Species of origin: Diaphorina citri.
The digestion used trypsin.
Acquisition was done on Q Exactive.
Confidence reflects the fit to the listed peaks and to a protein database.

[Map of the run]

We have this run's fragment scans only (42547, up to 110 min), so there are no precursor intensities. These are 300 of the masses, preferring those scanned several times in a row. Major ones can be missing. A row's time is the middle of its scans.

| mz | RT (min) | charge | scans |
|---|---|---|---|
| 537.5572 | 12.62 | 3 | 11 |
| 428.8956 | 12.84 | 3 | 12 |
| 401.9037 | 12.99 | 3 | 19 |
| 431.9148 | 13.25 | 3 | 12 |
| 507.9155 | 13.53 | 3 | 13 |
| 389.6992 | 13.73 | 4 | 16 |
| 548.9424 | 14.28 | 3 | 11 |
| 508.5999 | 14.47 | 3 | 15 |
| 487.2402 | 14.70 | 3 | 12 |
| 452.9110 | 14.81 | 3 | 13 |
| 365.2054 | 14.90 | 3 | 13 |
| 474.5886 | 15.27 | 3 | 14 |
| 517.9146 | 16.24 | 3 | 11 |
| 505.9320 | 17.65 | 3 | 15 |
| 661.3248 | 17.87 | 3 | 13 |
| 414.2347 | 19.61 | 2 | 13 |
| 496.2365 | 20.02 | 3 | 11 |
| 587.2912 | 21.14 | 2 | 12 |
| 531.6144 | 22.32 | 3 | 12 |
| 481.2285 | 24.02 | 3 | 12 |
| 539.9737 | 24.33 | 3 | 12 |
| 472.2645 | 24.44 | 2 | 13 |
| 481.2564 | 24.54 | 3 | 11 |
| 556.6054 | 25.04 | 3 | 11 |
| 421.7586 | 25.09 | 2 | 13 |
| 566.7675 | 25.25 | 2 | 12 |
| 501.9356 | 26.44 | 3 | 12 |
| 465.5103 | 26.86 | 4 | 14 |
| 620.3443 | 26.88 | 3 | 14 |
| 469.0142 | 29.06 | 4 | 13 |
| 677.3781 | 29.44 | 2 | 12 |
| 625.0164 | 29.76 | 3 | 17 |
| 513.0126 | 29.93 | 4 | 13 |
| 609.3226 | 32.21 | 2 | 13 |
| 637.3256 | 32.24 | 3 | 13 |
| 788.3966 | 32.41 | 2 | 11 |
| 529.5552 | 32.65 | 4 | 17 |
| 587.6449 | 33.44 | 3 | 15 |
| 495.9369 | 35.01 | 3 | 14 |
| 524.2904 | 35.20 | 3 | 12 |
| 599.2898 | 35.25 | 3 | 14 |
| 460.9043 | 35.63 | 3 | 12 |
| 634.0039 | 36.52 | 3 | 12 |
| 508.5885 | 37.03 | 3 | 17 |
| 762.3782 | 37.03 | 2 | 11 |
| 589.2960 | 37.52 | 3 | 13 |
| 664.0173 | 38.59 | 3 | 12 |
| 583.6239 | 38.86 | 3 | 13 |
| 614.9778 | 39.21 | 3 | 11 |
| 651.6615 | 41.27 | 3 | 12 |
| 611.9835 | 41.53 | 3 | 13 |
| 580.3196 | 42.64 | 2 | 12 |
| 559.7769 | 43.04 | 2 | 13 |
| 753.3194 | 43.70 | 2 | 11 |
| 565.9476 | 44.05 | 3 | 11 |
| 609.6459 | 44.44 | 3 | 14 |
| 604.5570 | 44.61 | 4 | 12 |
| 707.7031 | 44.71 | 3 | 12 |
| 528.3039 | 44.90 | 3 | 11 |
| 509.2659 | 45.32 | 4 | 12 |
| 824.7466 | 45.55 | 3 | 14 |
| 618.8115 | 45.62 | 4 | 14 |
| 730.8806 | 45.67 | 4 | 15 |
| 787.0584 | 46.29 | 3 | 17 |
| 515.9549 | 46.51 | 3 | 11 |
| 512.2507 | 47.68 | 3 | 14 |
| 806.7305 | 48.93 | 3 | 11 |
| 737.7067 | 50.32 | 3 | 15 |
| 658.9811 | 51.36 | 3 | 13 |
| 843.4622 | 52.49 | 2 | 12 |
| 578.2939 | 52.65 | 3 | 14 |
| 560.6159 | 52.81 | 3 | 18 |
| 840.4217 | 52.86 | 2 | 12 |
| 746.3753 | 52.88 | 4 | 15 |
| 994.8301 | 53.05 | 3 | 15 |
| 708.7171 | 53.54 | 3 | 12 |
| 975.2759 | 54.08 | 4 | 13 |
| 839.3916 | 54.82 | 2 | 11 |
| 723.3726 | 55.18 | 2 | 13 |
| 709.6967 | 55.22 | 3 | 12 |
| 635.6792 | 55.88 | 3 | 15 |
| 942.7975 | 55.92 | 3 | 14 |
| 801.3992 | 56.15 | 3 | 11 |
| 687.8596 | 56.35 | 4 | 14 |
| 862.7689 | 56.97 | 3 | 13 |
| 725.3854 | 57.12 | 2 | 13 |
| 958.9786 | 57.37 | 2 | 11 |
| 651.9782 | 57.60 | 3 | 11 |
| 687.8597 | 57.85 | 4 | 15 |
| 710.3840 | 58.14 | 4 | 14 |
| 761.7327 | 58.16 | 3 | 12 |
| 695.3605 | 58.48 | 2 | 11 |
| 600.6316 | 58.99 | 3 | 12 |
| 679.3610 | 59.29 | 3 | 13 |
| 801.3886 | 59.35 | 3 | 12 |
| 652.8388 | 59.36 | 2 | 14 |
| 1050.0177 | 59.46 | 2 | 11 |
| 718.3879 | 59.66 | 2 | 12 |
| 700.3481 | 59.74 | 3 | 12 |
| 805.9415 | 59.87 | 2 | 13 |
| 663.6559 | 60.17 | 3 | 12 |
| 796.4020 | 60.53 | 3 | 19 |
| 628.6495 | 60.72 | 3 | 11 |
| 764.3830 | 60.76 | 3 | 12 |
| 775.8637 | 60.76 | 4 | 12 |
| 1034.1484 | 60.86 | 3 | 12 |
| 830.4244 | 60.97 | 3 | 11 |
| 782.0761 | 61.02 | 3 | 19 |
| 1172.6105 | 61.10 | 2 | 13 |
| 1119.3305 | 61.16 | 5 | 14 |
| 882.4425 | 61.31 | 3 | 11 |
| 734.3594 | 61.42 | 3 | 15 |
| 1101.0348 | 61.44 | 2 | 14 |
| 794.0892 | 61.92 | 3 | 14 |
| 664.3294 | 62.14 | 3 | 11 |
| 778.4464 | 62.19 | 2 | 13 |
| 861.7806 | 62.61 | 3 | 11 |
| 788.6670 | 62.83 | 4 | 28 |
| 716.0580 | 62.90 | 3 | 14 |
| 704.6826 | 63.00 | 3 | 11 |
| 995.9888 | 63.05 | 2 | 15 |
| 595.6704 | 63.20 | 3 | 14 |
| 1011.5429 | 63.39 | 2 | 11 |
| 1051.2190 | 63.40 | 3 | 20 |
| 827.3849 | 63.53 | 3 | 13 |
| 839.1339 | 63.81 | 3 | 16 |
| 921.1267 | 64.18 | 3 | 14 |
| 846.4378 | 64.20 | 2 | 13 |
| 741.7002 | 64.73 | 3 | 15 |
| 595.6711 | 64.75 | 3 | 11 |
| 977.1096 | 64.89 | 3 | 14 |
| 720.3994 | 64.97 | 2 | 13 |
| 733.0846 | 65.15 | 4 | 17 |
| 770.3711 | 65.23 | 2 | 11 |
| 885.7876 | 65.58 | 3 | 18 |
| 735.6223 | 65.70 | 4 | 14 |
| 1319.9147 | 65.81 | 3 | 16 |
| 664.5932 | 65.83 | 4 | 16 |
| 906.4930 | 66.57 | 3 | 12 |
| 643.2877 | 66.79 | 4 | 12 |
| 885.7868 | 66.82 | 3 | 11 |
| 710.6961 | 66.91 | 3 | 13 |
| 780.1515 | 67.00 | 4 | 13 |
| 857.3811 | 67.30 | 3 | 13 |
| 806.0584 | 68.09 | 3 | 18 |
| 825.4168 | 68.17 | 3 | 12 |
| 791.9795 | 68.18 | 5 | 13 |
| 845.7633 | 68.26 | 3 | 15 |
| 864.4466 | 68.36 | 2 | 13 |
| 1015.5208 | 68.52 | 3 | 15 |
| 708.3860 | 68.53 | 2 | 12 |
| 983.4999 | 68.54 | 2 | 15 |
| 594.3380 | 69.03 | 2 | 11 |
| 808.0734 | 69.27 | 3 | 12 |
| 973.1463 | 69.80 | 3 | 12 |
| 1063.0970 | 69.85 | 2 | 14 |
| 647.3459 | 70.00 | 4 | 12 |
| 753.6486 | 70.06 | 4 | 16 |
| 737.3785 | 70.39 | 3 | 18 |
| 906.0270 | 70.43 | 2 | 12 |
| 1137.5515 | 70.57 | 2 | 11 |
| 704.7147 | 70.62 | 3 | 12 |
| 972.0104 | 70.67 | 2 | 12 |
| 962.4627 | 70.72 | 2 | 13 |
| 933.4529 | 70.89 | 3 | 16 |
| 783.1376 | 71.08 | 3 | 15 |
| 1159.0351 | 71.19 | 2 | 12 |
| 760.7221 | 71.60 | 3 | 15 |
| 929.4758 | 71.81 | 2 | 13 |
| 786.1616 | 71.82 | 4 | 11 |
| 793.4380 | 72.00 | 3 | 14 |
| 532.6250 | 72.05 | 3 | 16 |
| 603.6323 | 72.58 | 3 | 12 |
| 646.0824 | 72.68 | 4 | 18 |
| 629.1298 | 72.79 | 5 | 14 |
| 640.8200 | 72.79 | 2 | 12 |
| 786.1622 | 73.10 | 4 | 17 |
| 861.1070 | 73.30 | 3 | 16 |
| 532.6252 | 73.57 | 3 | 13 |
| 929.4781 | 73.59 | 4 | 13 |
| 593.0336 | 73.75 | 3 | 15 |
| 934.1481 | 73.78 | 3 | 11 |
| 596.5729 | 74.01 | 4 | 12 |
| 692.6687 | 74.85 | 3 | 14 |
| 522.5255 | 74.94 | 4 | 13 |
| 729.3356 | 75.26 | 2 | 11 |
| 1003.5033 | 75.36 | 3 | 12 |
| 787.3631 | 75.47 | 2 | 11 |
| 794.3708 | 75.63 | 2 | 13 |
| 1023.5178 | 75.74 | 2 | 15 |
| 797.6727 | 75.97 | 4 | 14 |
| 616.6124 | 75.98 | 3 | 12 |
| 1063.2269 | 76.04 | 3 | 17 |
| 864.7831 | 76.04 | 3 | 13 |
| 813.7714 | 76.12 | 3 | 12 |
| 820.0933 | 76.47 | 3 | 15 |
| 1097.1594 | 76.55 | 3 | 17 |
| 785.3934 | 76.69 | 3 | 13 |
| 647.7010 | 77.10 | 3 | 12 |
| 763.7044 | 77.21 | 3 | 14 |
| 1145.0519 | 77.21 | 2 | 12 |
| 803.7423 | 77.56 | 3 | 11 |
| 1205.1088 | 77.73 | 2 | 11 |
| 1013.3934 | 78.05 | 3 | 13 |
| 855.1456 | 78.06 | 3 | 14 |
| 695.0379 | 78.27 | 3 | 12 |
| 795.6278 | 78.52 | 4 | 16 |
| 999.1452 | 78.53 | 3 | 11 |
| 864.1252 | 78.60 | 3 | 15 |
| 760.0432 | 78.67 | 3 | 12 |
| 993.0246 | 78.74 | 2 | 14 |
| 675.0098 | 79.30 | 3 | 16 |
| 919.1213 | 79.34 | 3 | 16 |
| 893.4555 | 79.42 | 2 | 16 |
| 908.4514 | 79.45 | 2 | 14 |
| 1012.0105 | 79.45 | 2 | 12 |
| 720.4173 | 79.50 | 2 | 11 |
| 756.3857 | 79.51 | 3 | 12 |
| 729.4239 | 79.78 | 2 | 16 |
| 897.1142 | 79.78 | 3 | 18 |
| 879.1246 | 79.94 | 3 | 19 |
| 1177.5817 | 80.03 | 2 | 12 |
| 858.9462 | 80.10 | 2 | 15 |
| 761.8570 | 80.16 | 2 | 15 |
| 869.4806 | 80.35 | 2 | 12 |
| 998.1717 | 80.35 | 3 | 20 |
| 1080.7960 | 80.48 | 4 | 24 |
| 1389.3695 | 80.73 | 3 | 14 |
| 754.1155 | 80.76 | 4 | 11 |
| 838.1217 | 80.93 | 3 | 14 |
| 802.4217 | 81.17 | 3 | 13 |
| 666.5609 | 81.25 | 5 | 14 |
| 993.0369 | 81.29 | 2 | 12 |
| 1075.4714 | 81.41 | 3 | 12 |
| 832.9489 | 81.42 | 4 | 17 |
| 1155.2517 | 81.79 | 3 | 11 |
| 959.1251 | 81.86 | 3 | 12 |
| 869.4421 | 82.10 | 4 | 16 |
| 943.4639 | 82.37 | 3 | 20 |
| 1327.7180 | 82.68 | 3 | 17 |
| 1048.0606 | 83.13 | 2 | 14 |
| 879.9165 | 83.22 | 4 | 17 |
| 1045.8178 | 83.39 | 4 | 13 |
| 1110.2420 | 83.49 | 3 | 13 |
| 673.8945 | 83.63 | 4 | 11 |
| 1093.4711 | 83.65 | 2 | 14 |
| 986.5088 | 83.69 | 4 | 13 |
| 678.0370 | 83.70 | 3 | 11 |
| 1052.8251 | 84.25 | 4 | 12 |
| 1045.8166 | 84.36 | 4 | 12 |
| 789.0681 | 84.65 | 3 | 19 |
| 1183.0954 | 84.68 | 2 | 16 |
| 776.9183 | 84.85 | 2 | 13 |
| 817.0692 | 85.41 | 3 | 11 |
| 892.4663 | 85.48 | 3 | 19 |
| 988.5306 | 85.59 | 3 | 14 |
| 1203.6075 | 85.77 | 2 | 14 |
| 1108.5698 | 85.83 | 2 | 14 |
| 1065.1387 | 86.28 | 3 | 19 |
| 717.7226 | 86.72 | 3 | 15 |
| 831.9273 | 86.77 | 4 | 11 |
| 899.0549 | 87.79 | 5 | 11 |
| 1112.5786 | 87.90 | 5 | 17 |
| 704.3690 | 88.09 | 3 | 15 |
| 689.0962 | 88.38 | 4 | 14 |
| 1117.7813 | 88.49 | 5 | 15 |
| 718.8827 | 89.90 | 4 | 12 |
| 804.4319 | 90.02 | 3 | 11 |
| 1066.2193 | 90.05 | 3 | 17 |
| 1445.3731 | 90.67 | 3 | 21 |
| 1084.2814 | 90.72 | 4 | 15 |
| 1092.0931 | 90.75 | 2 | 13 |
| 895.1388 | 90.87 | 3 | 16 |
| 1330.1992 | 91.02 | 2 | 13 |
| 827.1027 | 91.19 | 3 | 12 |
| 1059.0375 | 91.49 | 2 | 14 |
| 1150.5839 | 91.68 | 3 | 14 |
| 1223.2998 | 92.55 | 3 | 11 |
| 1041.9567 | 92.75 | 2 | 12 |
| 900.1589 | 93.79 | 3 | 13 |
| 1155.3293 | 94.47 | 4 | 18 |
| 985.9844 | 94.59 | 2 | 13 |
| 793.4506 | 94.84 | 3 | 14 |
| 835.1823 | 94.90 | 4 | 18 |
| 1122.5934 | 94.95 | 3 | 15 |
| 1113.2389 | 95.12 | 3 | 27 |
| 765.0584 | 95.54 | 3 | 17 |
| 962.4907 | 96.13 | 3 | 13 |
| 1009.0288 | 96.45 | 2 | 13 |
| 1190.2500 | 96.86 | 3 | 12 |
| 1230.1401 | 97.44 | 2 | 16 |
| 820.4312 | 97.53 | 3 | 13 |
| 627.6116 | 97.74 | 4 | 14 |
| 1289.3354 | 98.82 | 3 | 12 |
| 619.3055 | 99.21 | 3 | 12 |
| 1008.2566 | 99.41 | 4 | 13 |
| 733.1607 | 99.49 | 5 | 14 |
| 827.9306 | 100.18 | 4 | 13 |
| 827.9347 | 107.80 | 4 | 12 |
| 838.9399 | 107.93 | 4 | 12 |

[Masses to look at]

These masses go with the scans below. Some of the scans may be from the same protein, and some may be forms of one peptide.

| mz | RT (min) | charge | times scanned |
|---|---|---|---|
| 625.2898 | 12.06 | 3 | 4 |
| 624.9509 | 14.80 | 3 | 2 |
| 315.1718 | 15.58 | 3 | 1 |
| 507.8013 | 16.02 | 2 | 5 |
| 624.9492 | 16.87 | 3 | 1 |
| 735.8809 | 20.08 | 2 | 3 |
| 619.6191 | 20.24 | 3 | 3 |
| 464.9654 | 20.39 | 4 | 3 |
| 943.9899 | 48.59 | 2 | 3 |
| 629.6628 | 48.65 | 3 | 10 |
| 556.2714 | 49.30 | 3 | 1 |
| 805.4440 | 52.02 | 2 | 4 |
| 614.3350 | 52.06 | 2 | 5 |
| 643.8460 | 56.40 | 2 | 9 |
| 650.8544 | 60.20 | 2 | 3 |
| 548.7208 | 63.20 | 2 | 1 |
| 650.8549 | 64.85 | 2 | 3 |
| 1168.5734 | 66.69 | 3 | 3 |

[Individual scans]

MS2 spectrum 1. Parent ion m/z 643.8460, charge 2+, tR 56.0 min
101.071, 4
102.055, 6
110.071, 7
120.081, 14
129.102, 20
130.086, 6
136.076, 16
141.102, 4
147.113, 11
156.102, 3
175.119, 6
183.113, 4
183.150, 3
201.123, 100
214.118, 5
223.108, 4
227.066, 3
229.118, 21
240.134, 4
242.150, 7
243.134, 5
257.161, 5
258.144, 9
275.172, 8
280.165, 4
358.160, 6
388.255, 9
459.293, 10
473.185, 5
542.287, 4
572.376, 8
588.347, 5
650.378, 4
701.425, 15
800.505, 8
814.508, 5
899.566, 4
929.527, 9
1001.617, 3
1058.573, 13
Likeliest peptide: DIEDLELAIQK [99%]
From: Myosin heavy chain, muscle-like (LOC113472186, A0A3Q0JKD9)
Annotated peaks:
101.07 Q immonium
102.06 E immonium
129.10 y1-H2O
130.09 y1-NH3
147.11 y1
201.12 a2
229.12 b2
242.15 internal IQ
243.13 internal IE
257.16 y2-H2O
258.14 y2-NH3
275.17 y2
358.16 b3
388.26 y3
459.29 y4
473.19 b4
572.38 y5
701.43 y6
814.51 y7
929.53 y8
1058.57 y9

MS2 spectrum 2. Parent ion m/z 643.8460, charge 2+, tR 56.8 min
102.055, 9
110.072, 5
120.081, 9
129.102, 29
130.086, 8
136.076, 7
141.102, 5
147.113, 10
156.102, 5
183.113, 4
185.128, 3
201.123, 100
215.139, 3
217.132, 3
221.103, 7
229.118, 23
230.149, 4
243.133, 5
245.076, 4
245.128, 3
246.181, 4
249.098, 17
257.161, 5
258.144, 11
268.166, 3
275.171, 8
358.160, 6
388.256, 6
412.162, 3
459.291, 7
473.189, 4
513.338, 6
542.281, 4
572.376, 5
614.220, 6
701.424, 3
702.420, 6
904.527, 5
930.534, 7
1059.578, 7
The same precursor as scan 1. Shared peaks include scan 1's b3, b4, y1, y2, y3, y4, y5 and y6.
Likeliest peptide: DIEDLELAIQK [99%]
From: Myosin heavy chain, muscle-like (LOC113472186, A0A3Q0JKD9)
Annotated peaks:
102.06 E immonium
129.10 y1-H2O
130.09 y1-NH3
147.11 y1
185.13 internal LA
201.12 a2
215.14 internal IE-CO
229.12 b2
243.13 internal IE
245.08 internal ED
257.16 y2-H2O
258.14 y2-NH3
275.17 y2
358.16 b3
388.26 y3
459.29 y4
473.19 b4
572.38 y5
701.42 y6

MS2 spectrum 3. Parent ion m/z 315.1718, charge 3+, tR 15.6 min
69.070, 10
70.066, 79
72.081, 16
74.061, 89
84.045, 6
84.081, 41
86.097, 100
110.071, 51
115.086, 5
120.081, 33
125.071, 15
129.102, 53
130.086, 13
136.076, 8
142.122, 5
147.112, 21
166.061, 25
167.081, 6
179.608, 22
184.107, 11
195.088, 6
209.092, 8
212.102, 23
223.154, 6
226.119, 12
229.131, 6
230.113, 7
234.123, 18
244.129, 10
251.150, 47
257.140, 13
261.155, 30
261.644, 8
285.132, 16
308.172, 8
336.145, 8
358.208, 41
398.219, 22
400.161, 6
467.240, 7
Likeliest peptide: no reliable match

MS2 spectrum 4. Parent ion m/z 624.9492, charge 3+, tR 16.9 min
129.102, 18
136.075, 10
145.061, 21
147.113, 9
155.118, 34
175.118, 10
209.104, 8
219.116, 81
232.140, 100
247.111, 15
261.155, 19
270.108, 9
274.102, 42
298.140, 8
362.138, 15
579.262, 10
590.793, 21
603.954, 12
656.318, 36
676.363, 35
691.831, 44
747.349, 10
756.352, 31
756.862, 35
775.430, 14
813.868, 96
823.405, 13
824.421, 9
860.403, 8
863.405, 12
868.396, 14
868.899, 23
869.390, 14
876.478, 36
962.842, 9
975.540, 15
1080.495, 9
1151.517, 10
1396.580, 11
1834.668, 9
Likeliest peptide: M[Oxidation]VDEAMSNRPHEIDGR [99%]
From: Heterogeneous nuclear ribonucleoprotein 87F-like (LOC103505471, A0A3Q0IPY7)
Annotated peaks:
175.12 y1
219.12 a2
232.14 y2
247.11 b2
298.14 b3-CH4SO
362.14 b3
590.79 y10++
656.32 y11++
691.83 y12++
747.35 y13-H2O++
756.35 y13++
813.87 y14++
823.41 y7
863.41 y15++

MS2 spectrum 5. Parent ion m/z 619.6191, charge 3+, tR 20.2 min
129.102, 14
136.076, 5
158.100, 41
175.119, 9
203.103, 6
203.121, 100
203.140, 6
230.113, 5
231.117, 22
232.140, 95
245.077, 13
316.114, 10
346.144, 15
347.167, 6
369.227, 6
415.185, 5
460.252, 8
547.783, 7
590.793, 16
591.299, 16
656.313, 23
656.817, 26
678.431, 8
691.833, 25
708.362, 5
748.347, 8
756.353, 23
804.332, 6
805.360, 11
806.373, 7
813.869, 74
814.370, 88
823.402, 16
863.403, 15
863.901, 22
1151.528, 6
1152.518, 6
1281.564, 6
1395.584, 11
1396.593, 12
Against scan 4, the neutral mass is about 15.99 Da lighter. Shared peaks include scan 4's y2, y7, y10++, y11++, y12++, y13++, y14++ and y15++. Shifted by that mass: that scan's b2 to 231.12, b3 to 346.14.
Likeliest peptide: MVDEAMSNRPHEIDGR [99%]
From: Heterogeneous nuclear ribonucleoprotein 87F-like (LOC103505471, A0A3Q0IPY7)
Annotated peaks:
175.12 y1
203.12 a2
231.12 b2
232.14 y2
245.08 internal DE
316.11 internal DEA
346.14 b3
347.17 y3
415.19 internal VDEA
460.25 y4
590.79 y10++
591.30 y10++ 13C
656.31 y11++
656.82 y11++ 13C
691.83 y12++
756.35 y13++
805.36 y14-NH3++
806.37 y7-NH3
813.87 y14++
814.37 y14++ 13C
823.40 y7
863.40 y15++
863.90 y15++ 13C

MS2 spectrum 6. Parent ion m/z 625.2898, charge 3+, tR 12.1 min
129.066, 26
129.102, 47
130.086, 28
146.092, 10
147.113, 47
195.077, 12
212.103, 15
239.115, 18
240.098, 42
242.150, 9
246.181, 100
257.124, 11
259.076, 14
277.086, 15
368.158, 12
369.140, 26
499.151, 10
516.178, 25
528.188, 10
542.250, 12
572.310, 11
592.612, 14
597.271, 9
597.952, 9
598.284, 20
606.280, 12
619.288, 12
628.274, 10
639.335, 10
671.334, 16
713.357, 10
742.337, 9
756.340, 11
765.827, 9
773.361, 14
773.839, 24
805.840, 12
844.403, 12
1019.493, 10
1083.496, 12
Likeliest peptide: QQEM[Oxidation]LQQQAHM[Oxidation]QDVK [90%]
From: Uncharacterized protein ZC21.3-like (LOC103518590, A0A3Q0JGE8)
Annotated peaks:
129.10 y1-H2O
130.09 y1-NH3
147.11 y1
239.12 b2-H2O
240.10 b2-NH3
242.15 internal LQ
246.18 y2
257.12 b2
259.08 internal EM[Oxidation]-H2O
277.09 internal EM[Oxidation]
368.16 b3-H2O
369.14 b3-NH3
516.18 b4-NH3
528.19 internal HM[Oxidation]QD
542.25 y9-NH3++
606.28 y10-NH3++
619.29 precursor-H2O+++
628.27 b5-H2O
639.34 y11-CH4SO++
671.33 y11++
756.34 b6-H2O
773.36 y6
805.84 b13-H2O++
844.40 y7
1083.50 b9-H2O

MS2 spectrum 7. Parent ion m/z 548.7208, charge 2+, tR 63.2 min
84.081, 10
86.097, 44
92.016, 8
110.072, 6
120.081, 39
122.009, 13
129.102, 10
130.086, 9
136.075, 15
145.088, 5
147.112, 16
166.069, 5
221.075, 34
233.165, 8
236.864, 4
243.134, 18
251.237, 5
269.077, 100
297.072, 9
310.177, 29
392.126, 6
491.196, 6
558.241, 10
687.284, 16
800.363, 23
Likeliest peptide: C[Methylthio]FLEC[Methylthio]VYK [99%]
From: Odorant binding protein 9 (OBP9, A0A7T3R136)
Annotated peaks:
84.08 K-NH3 immonium
86.10 L/I immonium
120.08 F immonium
122.01 a1
129.10 y1-H2O
130.09 y1-NH3
136.08 Y immonium
147.11 y1
243.13 internal LE
269.08 a2
297.07 b2
310.18 y2
491.20 internal LEC[Methylthio]V
558.24 y4
687.28 y5
800.36 y6

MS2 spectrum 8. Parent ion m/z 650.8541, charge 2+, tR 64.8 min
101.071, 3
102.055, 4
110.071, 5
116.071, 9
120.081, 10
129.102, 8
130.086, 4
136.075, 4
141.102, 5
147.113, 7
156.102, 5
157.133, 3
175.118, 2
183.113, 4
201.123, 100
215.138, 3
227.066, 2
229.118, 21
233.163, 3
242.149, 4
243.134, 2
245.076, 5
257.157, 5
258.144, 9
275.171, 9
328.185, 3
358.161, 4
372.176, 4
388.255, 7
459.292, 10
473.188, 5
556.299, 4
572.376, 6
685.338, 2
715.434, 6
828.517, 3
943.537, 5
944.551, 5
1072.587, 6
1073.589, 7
Against scan 1, this peptide measures about 14.02 Da heavier. Shared peaks include scan 1's b2, b3, b4, y1, y2, y3, y4 and y5. Shifted by that mass: scan 1's y6 to 715.43, y7 to 828.52, y8 to 943.54, y9 to 1072.59.
Likeliest peptide: DIEDLE[Methyl]LAIQK [90%]
From: Myosin heavy chain, muscle-like (LOC113472186, A0A3Q0JKD9)
Annotated peaks:
101.07 Q immonium
102.06 E immonium
129.10 y1-H2O
130.09 y1-NH3
147.11 y1
201.12 a2
215.14 internal IE-CO
227.07 internal ED-H2O
229.12 b2
242.15 internal IQ
243.13 internal IE
245.08 internal ED
258.14 y2-NH3
275.17 y2
328.19 internal E[Methyl]LA
358.16 b3
372.18 internal DLE[Methyl]
388.26 y3
459.29 y4
473.19 b4
572.38 y5
715.43 y6
828.52 y7
943.54 y8
1072.59 y9
1073.59 y9 13C

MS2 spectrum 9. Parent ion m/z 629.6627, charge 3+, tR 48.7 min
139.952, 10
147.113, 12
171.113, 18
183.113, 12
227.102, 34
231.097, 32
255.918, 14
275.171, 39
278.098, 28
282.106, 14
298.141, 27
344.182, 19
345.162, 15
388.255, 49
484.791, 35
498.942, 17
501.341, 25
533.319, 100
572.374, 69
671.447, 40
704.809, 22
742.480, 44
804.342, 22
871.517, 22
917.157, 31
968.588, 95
Likeliest peptide: C[Methylthio]KTELNSPPEAVALLGAK [99%]
From: Odorant binding protein 9 (OBP9, A0A7T3R136)
Annotated peaks:
147.11 y1
171.11 internal AV
227.10 internal PE
231.10 internal TE
275.17 y3
278.10 b2
298.14 internal PEA
344.18 internal TEL
388.26 y4
484.79 y10++
501.34 y5
533.32 y11++
572.37 y6
671.45 y7
742.48 y8
804.34 b7-H2O
871.52 y9
968.59 y10

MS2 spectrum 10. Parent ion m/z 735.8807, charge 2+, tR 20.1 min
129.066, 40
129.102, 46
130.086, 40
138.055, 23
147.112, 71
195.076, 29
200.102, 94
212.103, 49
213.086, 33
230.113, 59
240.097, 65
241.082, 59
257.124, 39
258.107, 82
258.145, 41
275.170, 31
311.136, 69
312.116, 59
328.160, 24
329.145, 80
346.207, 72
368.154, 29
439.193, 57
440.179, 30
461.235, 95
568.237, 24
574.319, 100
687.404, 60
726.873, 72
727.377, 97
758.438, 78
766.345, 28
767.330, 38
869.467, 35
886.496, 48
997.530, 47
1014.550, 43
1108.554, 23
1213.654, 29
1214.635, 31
Likeliest peptide: QEAQQQAIIDAQK [99%]
From: Uncharacterized protein ZC21.3-like (LOC103518590, A0A3Q0JGE8)
Annotated peaks:
129.10 y1-H2O
130.09 y1-NH3
147.11 y1
200.10 internal AQ
230.11 a2
240.10 b2-H2O
241.08 b2-NH3
257.12 internal QQ
258.11 b2
258.15 y2-NH3
275.17 y2
311.14 b3-H2O
312.12 b3-NH3
328.16 internal AQQ
329.15 b3
346.21 y3
439.19 b4-H2O
440.18 b4-NH3
461.24 y4
568.24 b5-NH3
574.32 y5
687.40 y6
726.87 precursor-H2O++
727.38 precursor-H2O++ 13C
758.44 y7
766.35 b7-H2O
767.33 b7-NH3
869.47 y8-NH3
886.50 y8
997.53 y9-NH3
1014.55 y9
1213.65 y11

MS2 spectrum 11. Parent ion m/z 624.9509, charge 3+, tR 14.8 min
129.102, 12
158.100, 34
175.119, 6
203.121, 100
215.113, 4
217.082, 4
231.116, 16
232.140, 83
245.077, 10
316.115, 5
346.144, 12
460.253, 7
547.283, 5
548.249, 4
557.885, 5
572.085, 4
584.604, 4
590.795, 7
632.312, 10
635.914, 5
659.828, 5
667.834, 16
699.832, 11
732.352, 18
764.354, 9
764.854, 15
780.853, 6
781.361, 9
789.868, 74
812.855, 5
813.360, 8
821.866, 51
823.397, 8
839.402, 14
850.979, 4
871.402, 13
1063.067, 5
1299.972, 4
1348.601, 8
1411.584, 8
The same precursor as scan 4, but 2 min earlier. A modification may sit on another residue here, which would move the fragments between the two sites. Shared peaks include scan 4's y1, y2 and y10++.
Likeliest peptide: MVDEAM[Oxidation]SNRPHEIDGR [99%]
From: Heterogeneous nuclear ribonucleoprotein 87F-like (LOC103505471, A0A3Q0IPY7)
Annotated peaks:
175.12 y1
203.12 a2
215.11 y2-NH3
217.08 internal DE-CO
231.12 b2
232.14 y2
245.08 internal DE
316.12 internal DEA
346.14 b3
460.25 y4
547.28 y9++
548.25 y14+++
590.80 y10++
667.83 y12-CH4SO++
699.83 y12++
732.35 y13-CH4SO++
764.35 y13++
764.85 y13++ 13C
789.87 y14-CH4SO++
813.36 y14-NH3++
821.87 y14++
839.40 y15-CH4SO++
871.40 y15++

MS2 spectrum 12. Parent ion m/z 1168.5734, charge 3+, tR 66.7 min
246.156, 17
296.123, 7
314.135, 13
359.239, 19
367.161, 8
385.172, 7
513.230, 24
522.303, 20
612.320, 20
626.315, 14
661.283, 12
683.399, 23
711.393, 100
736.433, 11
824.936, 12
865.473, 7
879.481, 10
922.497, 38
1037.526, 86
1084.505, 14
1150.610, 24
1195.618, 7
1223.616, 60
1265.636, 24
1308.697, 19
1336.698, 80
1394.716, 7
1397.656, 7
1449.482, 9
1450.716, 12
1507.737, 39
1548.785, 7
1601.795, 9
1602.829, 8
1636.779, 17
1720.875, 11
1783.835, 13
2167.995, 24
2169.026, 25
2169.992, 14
Likeliest peptide: unassigned

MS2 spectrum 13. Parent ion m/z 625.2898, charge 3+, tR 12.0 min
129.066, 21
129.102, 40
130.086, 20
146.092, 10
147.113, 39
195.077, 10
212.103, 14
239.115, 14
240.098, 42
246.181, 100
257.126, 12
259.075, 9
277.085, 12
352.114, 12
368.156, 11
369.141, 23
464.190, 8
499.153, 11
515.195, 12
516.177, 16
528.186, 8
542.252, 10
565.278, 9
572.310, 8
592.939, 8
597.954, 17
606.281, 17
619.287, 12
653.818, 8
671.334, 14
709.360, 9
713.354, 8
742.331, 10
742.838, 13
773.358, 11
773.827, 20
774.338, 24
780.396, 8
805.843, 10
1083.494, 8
The same precursor as scan 6 and at about the same time. Shared peaks include that scan's b2, y1, y2, y6 and y11++.
Likeliest peptide: QQEM[Oxidation]LQQQAHM[Oxidation]QDVK [90%]
From: Uncharacterized protein ZC21.3-like (LOC103518590, A0A3Q0JGE8)
Annotated peaks:
129.10 y1-H2O
130.09 y1-NH3
147.11 y1
239.12 b2-H2O
240.10 b2-NH3
246.18 y2
257.13 b2
259.08 internal EM[Oxidation]-H2O
277.09 internal EM[Oxidation]
368.16 b3-H2O
369.14 b3-NH3
515.20 b4-H2O
516.18 b4-NH3
528.19 internal HM[Oxidation]QD
542.25 y9-NH3++
606.28 y10-NH3++
619.29 precursor-H2O+++
671.33 y11++
709.36 y6-CH4SO
773.36 y6
774.34 b6
780.40 y7-CH4SO
805.84 b13-H2O++
1083.49 b9-H2O

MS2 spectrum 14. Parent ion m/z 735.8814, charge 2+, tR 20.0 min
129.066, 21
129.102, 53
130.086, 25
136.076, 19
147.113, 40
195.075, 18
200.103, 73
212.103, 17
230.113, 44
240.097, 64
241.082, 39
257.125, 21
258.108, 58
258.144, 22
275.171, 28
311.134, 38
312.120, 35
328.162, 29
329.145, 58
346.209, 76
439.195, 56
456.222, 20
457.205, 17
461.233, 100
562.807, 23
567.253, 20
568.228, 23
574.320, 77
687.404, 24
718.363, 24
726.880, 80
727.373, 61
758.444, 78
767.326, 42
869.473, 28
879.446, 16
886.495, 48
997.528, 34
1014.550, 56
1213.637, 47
Same precursor as scan 10 and at about the same time. Recurring here: scan 10's y3, y4, y5, y6, y7, y8, y9 and y11.
Likeliest peptide: QEAQQQAIIDAQK [99%]
From: Uncharacterized protein ZC21.3-like (LOC103518590, A0A3Q0JGE8)
Annotated peaks:
129.10 y1-H2O
130.09 y1-NH3
147.11 y1
200.10 internal AQ
230.11 a2
240.10 b2-H2O
241.08 b2-NH3
257.13 internal QQ
258.11 b2
258.14 y2-NH3
275.17 y2
311.13 b3-H2O
312.12 b3-NH3
328.16 internal AQQ
329.15 b3
346.21 y3
439.20 b4-H2O
456.22 internal AQQQ
457.21 b4
461.23 y4
562.81 y10-H2O++
567.25 b5-H2O
568.23 b5-NH3
574.32 y5
687.40 y6
726.88 precursor-H2O++
727.37 precursor-NH3++
758.44 y7
767.33 b7-NH3
869.47 y8-NH3
886.50 y8
997.53 y9-NH3
1014.55 y9
1213.64 y11

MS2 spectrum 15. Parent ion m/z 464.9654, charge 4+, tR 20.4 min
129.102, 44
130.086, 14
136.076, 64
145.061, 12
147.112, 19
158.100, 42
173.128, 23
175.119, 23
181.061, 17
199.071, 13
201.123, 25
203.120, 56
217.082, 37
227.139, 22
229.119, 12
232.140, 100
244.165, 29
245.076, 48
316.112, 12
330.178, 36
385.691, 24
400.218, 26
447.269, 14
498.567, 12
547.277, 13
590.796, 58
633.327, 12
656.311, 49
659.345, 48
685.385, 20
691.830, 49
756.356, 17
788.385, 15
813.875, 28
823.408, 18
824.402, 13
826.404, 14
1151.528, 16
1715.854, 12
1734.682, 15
Same neutral mass as scan 5, in a different charge state and at about the same time. Shared peaks include that scan's y1, y2, y7, y10++, y11++, y12++, y13++ and y14++.
Likeliest peptide: MVDEAMSNRPHEIDGR [99%]
From: Heterogeneous nuclear ribonucleoprotein 87F-like (LOC103505471, A0A3Q0IPY7)
Annotated peaks:
175.12 y1
203.12 a2
232.14 y2
316.11 internal DEA
547.28 y9++
590.80 y10++
656.31 y11++
691.83 y12++
756.36 y13++
813.88 y14++
823.41 y7

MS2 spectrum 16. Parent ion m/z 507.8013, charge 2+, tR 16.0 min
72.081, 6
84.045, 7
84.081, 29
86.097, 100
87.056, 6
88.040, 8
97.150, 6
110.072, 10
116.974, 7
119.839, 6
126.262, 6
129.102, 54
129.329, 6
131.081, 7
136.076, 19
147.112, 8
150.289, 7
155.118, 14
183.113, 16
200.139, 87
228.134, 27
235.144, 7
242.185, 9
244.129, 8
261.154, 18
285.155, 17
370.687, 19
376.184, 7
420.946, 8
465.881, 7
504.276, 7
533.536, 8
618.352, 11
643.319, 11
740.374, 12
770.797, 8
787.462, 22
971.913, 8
Likeliest peptide: NLGIIKDNK [99%]
From: Odorant binding protein 9 (OBP9, A0A7T3R136)
Annotated peaks:
84.08 K-NH3 immonium
86.10 L/I immonium
87.06 a1
88.04 D immonium
129.10 y1-H2O
147.11 y1
200.14 a2
228.13 b2
242.19 internal IK
244.13 y2-NH3
261.15 y2
285.16 b3
376.18 y3
504.28 y4
787.46 y7

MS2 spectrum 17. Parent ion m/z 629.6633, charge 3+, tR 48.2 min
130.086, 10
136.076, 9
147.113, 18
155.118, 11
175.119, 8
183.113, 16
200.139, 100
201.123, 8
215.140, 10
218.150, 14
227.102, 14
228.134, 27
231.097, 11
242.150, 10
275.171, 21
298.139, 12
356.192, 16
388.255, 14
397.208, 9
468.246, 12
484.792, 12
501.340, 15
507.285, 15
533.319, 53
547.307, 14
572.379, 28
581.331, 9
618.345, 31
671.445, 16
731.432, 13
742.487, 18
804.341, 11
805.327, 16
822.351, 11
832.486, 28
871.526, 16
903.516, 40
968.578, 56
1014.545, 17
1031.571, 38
The same precursor as scan 9. The peaks in common include that scan's y5, y6, y7, y8, y9, y10, y10++ and y11++.
Likeliest peptide: C[Methylthio]KTELNSPPEAVALLGAK [99%]
From: Odorant binding protein 9 (OBP9, A0A7T3R136)
Annotated peaks:
130.09 y1-NH3
147.11 y1
200.14 y2-H2O
201.12 y2-NH3
218.15 y2
227.10 internal PE
228.13 internal LN
231.10 internal TE
242.15 internal AVA
275.17 y3
298.14 internal PEA
388.26 y4
397.21 internal PEAV
468.25 internal PEAVA
484.79 y10++
501.34 y5
533.32 y11++
572.38 y6
581.33 internal PEAVAL
671.45 y7
742.49 y8
804.34 b7-H2O
805.33 b7-NH3
822.35 b7
871.53 y9
968.58 y10

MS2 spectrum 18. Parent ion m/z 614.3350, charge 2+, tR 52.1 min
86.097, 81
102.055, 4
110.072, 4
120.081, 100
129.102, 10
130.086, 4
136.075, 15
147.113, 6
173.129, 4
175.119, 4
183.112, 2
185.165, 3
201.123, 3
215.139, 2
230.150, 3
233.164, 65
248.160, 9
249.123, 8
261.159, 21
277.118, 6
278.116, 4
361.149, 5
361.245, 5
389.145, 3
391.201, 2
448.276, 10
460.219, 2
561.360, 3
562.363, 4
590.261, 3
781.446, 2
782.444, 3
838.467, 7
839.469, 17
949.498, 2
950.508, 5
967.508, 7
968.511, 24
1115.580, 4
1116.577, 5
Likeliest peptide: LFEGGYLSLTK [99%]
From: Troponin T isoform X1 (LOC103514096, A0A3Q0J392)
Annotated peaks:
86.10 L/I immonium
102.06 E immonium
120.08 F immonium
129.10 y1-H2O
130.09 y1-NH3
136.08 Y immonium
147.11 y1
173.13 internal LS-CO
183.11 internal LS-H2O
201.12 internal LS
215.14 internal LT
230.15 y2-H2O
233.16 a2
248.16 y2
249.12 internal FE-CO
261.16 b2
277.12 internal FE
361.25 y3
448.28 y4
561.36 y5
781.45 y7
838.47 y8
949.50 y9-H2O
967.51 y9

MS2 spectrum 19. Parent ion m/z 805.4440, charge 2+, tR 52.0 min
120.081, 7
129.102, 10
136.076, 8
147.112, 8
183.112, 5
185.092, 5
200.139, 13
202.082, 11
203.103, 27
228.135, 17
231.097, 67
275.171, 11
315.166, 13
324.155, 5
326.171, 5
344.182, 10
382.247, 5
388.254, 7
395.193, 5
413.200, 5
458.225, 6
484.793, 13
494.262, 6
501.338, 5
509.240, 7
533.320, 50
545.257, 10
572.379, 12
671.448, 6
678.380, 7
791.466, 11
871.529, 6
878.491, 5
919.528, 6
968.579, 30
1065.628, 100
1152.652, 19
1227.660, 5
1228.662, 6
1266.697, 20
Relative to scan 9, this peptide measures about 277.09 Da lighter. Shared peaks include scan 9's y4, y5, y6, y7, y9, y10, y10++ and y11++.
Likeliest peptide: TELNSPPEAVALLGAK [99%]
From: Odorant binding protein 9 (OBP9, A0A7T3R136)
Annotated peaks:
129.10 y1-H2O
147.11 y1
185.09 internal SP
200.14 y2-H2O
202.08 internal NS
203.10 a2
228.14 internal LN
231.10 b2
275.17 y3
315.17 internal LNS
324.16 internal PPE
326.17 b3-H2O
344.18 b3
388.25 y4
395.19 internal PPEA
458.23 b4
484.79 y10++
494.26 internal PPEAV
501.34 y5
533.32 y11++
545.26 b5
572.38 y6
671.45 y7
871.53 y9
968.58 y10
1065.63 y11
1152.65 y12
1266.70 y13

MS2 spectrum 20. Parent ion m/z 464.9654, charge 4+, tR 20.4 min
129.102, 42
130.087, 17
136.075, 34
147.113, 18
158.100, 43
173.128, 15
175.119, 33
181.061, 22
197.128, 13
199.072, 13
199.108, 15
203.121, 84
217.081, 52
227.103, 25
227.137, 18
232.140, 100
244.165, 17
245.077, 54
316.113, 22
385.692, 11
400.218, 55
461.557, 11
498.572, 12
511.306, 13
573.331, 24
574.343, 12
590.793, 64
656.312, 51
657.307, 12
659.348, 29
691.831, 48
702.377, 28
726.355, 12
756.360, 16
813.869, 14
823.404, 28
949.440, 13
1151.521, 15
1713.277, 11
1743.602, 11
Same precursor as scan 15 and at about the same time. Shared peaks include scan 15's y1, y2, y7, y10++, y11++, y12++, y13++ and y14++.
Likeliest peptide: MVDEAMSNRPHEIDGR [99%]
From: Heterogeneous nuclear ribonucleoprotein 87F-like (LOC103505471, A0A3Q0IPY7)
Annotated peaks:
175.12 y1
203.12 a2
217.08 internal DE-CO
232.14 y2
245.08 internal DE
316.11 internal DEA
461.56 y12+++
590.79 y10++
656.31 y11++
691.83 y12++
726.36 y6
756.36 y13++
813.87 y14++
823.40 y7

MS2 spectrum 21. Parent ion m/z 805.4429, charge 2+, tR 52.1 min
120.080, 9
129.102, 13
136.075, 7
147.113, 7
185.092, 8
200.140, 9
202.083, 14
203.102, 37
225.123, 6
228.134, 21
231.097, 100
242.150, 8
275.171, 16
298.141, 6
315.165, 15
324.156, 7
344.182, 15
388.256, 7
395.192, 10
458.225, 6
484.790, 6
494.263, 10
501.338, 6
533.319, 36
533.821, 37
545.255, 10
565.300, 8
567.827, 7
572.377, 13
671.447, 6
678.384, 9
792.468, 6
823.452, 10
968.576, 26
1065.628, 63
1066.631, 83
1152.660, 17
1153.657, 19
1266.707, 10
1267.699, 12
Same precursor as scan 19 and at about the same time. The peaks in common include that scan's y6, y7, y10, y10++, y11, y11++, y12 and y13.
Likeliest peptide: TELNSPPEAVALLGAK [99%]
From: Odorant binding protein 9 (OBP9, A0A7T3R136)
Annotated peaks:
129.10 y1-H2O
147.11 y1
185.09 internal SP
200.14 y2-H2O
202.08 internal NS
203.10 a2
228.13 internal LN
231.10 b2
242.15 internal AVA
275.17 y3
298.14 internal PEA
315.17 internal LNS
324.16 internal PPE
344.18 b3
388.26 y4
395.19 internal PPEA
458.23 b4
484.79 y10++
494.26 internal PPEAV
501.34 y5
533.32 y11++
533.82 y11++ 13C
545.26 b5
565.30 internal PPEAVA
567.83 y12-H2O++
572.38 y6
671.45 y7
968.58 y10
1065.63 y11
1066.63 y11 13C
1152.66 y12
1153.66 y12 13C
1266.71 y13
1267.70 y13 13C

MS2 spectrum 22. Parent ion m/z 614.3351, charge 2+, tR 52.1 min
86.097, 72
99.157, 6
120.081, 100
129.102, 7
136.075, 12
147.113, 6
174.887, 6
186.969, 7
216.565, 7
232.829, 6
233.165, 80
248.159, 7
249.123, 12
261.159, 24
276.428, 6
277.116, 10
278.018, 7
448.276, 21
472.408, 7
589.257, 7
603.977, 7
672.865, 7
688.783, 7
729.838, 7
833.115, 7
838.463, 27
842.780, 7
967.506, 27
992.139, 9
Same precursor as scan 18 and at about the same time. Shared peaks include that scan's b2, y1, y2, y4, y8 and y9.
Likeliest peptide: LFEGGYLSLTK [99%]
From: Troponin T isoform X1 (LOC103514096, A0A3Q0J392)
Annotated peaks:
86.10 L/I immonium
120.08 F immonium
129.10 y1-H2O
136.08 Y immonium
147.11 y1
233.17 a2
248.16 y2
249.12 internal FE-CO
261.16 b2
277.12 internal FE
448.28 y4
838.46 y8
967.51 y9

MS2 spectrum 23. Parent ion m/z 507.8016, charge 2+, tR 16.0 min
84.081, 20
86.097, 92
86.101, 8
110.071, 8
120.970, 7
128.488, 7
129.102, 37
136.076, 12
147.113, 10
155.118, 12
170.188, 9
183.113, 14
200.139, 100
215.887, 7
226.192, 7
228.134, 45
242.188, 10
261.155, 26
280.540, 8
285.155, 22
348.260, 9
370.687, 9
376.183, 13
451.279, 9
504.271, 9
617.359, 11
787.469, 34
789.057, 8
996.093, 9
Same precursor as scan 16 and at about the same time. Recurring here: that scan's b2, b3, y1, y2, y3, y4 and y7.
Likeliest peptide: NLGIIKDNK [99%]
From: Odorant binding protein 9 (OBP9, A0A7T3R136)
Annotated peaks:
84.08 K-NH3 immonium
86.10 L/I immonium
129.10 y1-H2O
147.11 y1
200.14 a2
228.13 b2
242.19 internal IK
261.16 y2
285.16 b3
376.18 y3
504.27 y4
617.36 y5
787.47 y7

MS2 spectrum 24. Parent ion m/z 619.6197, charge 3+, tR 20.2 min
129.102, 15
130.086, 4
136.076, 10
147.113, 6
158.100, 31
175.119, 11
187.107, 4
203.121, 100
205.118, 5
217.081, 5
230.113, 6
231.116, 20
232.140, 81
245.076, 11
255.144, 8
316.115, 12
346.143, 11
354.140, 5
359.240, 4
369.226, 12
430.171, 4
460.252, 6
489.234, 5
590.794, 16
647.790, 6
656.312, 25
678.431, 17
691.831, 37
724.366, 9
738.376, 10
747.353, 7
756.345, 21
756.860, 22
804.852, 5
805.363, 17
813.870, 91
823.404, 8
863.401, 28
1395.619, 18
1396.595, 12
Same precursor as scan 5 and at about the same time. Shared peaks include scan 5's y4, y7, y10++, y11++, y12++, y13++, y14++ and y15++.
Likeliest peptide: MVDEAMSNRPHEIDGR [99%]
From: Heterogeneous nuclear ribonucleoprotein 87F-like (LOC103505471, A0A3Q0IPY7)
Annotated peaks:
175.12 y1
203.12 a2
217.08 internal DE-CO
231.12 b2
232.14 y2
245.08 internal DE
316.12 internal DEA
346.14 b3
460.25 y4
590.79 y10++
656.31 y11++
691.83 y12++
747.35 y13-H2O++
756.35 y13++
805.36 y14-NH3++
813.87 y14++
823.40 y7
863.40 y15++

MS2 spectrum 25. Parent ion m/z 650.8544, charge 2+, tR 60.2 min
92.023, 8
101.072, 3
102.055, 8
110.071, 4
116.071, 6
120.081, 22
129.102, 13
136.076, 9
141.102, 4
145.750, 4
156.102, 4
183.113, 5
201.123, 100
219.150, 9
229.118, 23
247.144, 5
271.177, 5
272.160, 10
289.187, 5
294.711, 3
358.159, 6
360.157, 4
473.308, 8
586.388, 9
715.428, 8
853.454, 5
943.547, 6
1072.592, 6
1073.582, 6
Likeliest peptide: no reliable match

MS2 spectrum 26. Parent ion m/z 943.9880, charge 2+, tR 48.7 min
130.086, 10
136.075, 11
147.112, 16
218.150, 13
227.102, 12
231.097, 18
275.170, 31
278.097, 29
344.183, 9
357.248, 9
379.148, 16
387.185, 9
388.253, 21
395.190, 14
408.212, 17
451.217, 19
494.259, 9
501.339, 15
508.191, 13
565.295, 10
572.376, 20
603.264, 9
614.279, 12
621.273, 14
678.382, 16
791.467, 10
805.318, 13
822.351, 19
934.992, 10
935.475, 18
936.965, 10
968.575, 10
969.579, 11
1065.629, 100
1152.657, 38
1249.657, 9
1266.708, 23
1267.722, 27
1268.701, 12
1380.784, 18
The same neutral mass as scan 9, in a different charge state and at about the same time. The peaks in common include scan 9's b2, y1, y3, y4, y5, y6 and y10.
Likeliest peptide: C[Methylthio]KTELNSPPEAVALLGAK [99%]
From: Odorant binding protein 9 (OBP9, A0A7T3R136)
Annotated peaks:
130.09 y1-NH3
147.11 y1
218.15 y2
227.10 internal PE
231.10 internal TE
275.17 y3
278.10 b2
344.18 internal TEL
379.15 b3
388.25 y4
395.19 internal PPEA
494.26 internal PPEAV
501.34 y5
508.19 b4
565.30 internal PPEAVA
572.38 y6
603.26 b5-H2O
621.27 b5
805.32 b7-NH3
822.35 b7
934.99 precursor-H2O++
935.48 precursor-NH3++
968.58 y10
969.58 y10 13C
1065.63 y11
1152.66 y12
1249.66 y13-NH3
1266.71 y13

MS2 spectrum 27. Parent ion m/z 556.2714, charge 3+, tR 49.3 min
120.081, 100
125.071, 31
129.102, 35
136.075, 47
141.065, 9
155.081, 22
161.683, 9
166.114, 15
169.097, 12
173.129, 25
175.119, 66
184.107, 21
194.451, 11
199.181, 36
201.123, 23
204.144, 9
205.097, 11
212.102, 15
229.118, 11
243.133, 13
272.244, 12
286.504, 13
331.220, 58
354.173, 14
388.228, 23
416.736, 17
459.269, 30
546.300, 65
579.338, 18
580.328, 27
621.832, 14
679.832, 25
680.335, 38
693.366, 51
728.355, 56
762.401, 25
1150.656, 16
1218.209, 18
Likeliest peptide: NPPGFGFVEFEDRR [90%]
From: Serine/arginine-rich splicing factor 7 (LOC103515214, A0A3Q0JA05)
Annotated peaks:
120.08 F immonium
166.11 y2++
175.12 y1
184.11 a2
212.10 b2
331.22 y2
679.83 y11++
680.34 y11++ 13C
728.36 y12++

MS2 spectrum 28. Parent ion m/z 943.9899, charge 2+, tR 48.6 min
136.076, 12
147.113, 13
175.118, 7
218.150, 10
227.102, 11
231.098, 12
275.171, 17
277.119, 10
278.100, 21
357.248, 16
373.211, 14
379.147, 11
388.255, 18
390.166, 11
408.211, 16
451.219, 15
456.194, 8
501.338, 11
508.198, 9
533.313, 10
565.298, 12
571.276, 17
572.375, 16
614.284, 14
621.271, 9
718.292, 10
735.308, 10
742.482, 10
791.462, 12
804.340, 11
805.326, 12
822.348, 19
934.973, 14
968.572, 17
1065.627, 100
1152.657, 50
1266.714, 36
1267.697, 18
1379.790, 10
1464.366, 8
The same neutral mass as scan 9, at another charge and at about the same time. The peaks in common include scan 9's y1, y3, y4, y5, y6, y8, y10 and y11++.
Likeliest peptide: C[Methylthio]KTELNSPPEAVALLGAK [99%]
From: Odorant binding protein 9 (OBP9, A0A7T3R136)
Annotated peaks:
147.11 y1
218.15 y2
227.10 internal PE
231.10 internal TE
275.17 y3
278.10 b2
379.15 b3
388.26 y4
501.34 y5
533.31 y11++
565.30 internal PPEAVA
572.38 y6
621.27 b5
718.29 b6-NH3
735.31 b6
742.48 y8
804.34 b7-H2O
805.33 b7-NH3
822.35 b7
934.97 precursor-H2O++
968.57 y10
1065.63 y11
1152.66 y12
1266.71 y13
1379.79 y14

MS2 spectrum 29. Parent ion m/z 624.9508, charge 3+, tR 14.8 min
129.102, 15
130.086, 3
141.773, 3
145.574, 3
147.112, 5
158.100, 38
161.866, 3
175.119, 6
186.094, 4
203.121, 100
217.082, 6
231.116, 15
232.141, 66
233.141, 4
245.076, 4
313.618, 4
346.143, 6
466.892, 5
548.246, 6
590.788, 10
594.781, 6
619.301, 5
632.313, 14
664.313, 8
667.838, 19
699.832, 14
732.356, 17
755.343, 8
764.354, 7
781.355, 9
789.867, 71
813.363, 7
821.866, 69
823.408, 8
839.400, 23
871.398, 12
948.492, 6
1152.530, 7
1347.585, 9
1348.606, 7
Same precursor as scan 11 and at about the same time. Shared peaks include that scan's b3, y1, y2, y12++, y13++, y14++, y14+++ and y15++.
Likeliest peptide: MVDEAM[Oxidation]SNRPHEIDGR [99%]
From: Heterogeneous nuclear ribonucleoprotein 87F-like (LOC103505471, A0A3Q0IPY7)
Annotated peaks:
175.12 y1
203.12 a2
217.08 internal DE-CO
231.12 b2
232.14 y2
245.08 internal DE
346.14 b3
548.25 y14+++
632.31 y11-CH4SO++
664.31 y11++
699.83 y12++
732.36 y13-CH4SO++
755.34 y13-H2O++
764.35 y13++
789.87 y14-CH4SO++
821.87 y14++
823.41 y7
839.40 y15-CH4SO++
871.40 y15++

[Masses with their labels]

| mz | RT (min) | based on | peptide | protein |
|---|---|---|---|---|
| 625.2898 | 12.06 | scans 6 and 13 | QQEM[Oxidation]LQQQAHM[Oxidation]QDVK | Uncharacterized protein ZC21.3-like (A0A3Q0JGE8) |
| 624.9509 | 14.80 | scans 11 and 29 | MVDEAM[Oxidation]SNRPHEIDGR | Heterogeneous nuclear ribonucleoprotein 87F-like (A0A3Q0IPY7) |
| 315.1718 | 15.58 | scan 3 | no label | - |
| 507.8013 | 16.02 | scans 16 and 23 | NLGIIKDNK | OBP9 |
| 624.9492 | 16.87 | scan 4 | M[Oxidation]VDEAMSNRPHEIDGR | Heterogeneous nuclear ribonucleoprotein 87F-like (A0A3Q0IPY7) |
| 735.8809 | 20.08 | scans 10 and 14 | QEAQQQAIIDAQK | Uncharacterized protein ZC21.3-like (A0A3Q0JGE8) |
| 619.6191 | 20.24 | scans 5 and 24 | MVDEAMSNRPHEIDGR | Heterogeneous nuclear ribonucleoprotein 87F-like (A0A3Q0IPY7) |
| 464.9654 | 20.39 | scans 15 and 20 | MVDEAMSNRPHEIDGR | Heterogeneous nuclear ribonucleoprotein 87F-like (A0A3Q0IPY7) |
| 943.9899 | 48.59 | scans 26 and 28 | C[Methylthio]KTELNSPPEAVALLGAK | OBP9 |
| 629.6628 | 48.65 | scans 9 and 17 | C[Methylthio]KTELNSPPEAVALLGAK | OBP9 |
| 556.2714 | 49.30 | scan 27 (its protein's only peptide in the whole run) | NPPGFGFVEFEDRR | Serine/arginine-rich splicing factor 7 (A0A3Q0JA05) (rests on one peptide) |
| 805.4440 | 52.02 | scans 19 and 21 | TELNSPPEAVALLGAK | OBP9 |
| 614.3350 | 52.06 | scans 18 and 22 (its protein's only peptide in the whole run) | LFEGGYLSLTK | Troponin T isoform X1 (A0A3Q0J392) (rests on one peptide) |
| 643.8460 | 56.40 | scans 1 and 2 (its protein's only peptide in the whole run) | DIEDLELAIQK | Myosin heavy chain, muscle-like (A0A3Q0JKD9) (rests on one peptide) |
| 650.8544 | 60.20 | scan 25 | no label | - |
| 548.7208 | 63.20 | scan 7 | C[Methylthio]FLEC[Methylthio]VYK | OBP9 |
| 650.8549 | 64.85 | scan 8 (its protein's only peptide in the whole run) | DIEDLE[Methyl]LAIQK | Myosin heavy chain, muscle-like (A0A3Q0JKD9) (rests on one peptide) |
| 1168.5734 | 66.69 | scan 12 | no label | - |

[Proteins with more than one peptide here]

- Scans 6, 10, 13 and 14: 2 peptides of Uncharacterized protein ZC21.3-like (LOC103518590, A0A3Q0JGE8). These scans cover residues 88-100 and 117-131 of its 300 residues.
- Scans 7, 9, 16, 17, 19, 21, 23, 26 and 28: 4 peptides of Odorant binding protein 9 (OBP9, A0A7T3R136). These scans cover residues 39-56 and 66-82 of its 148 residues.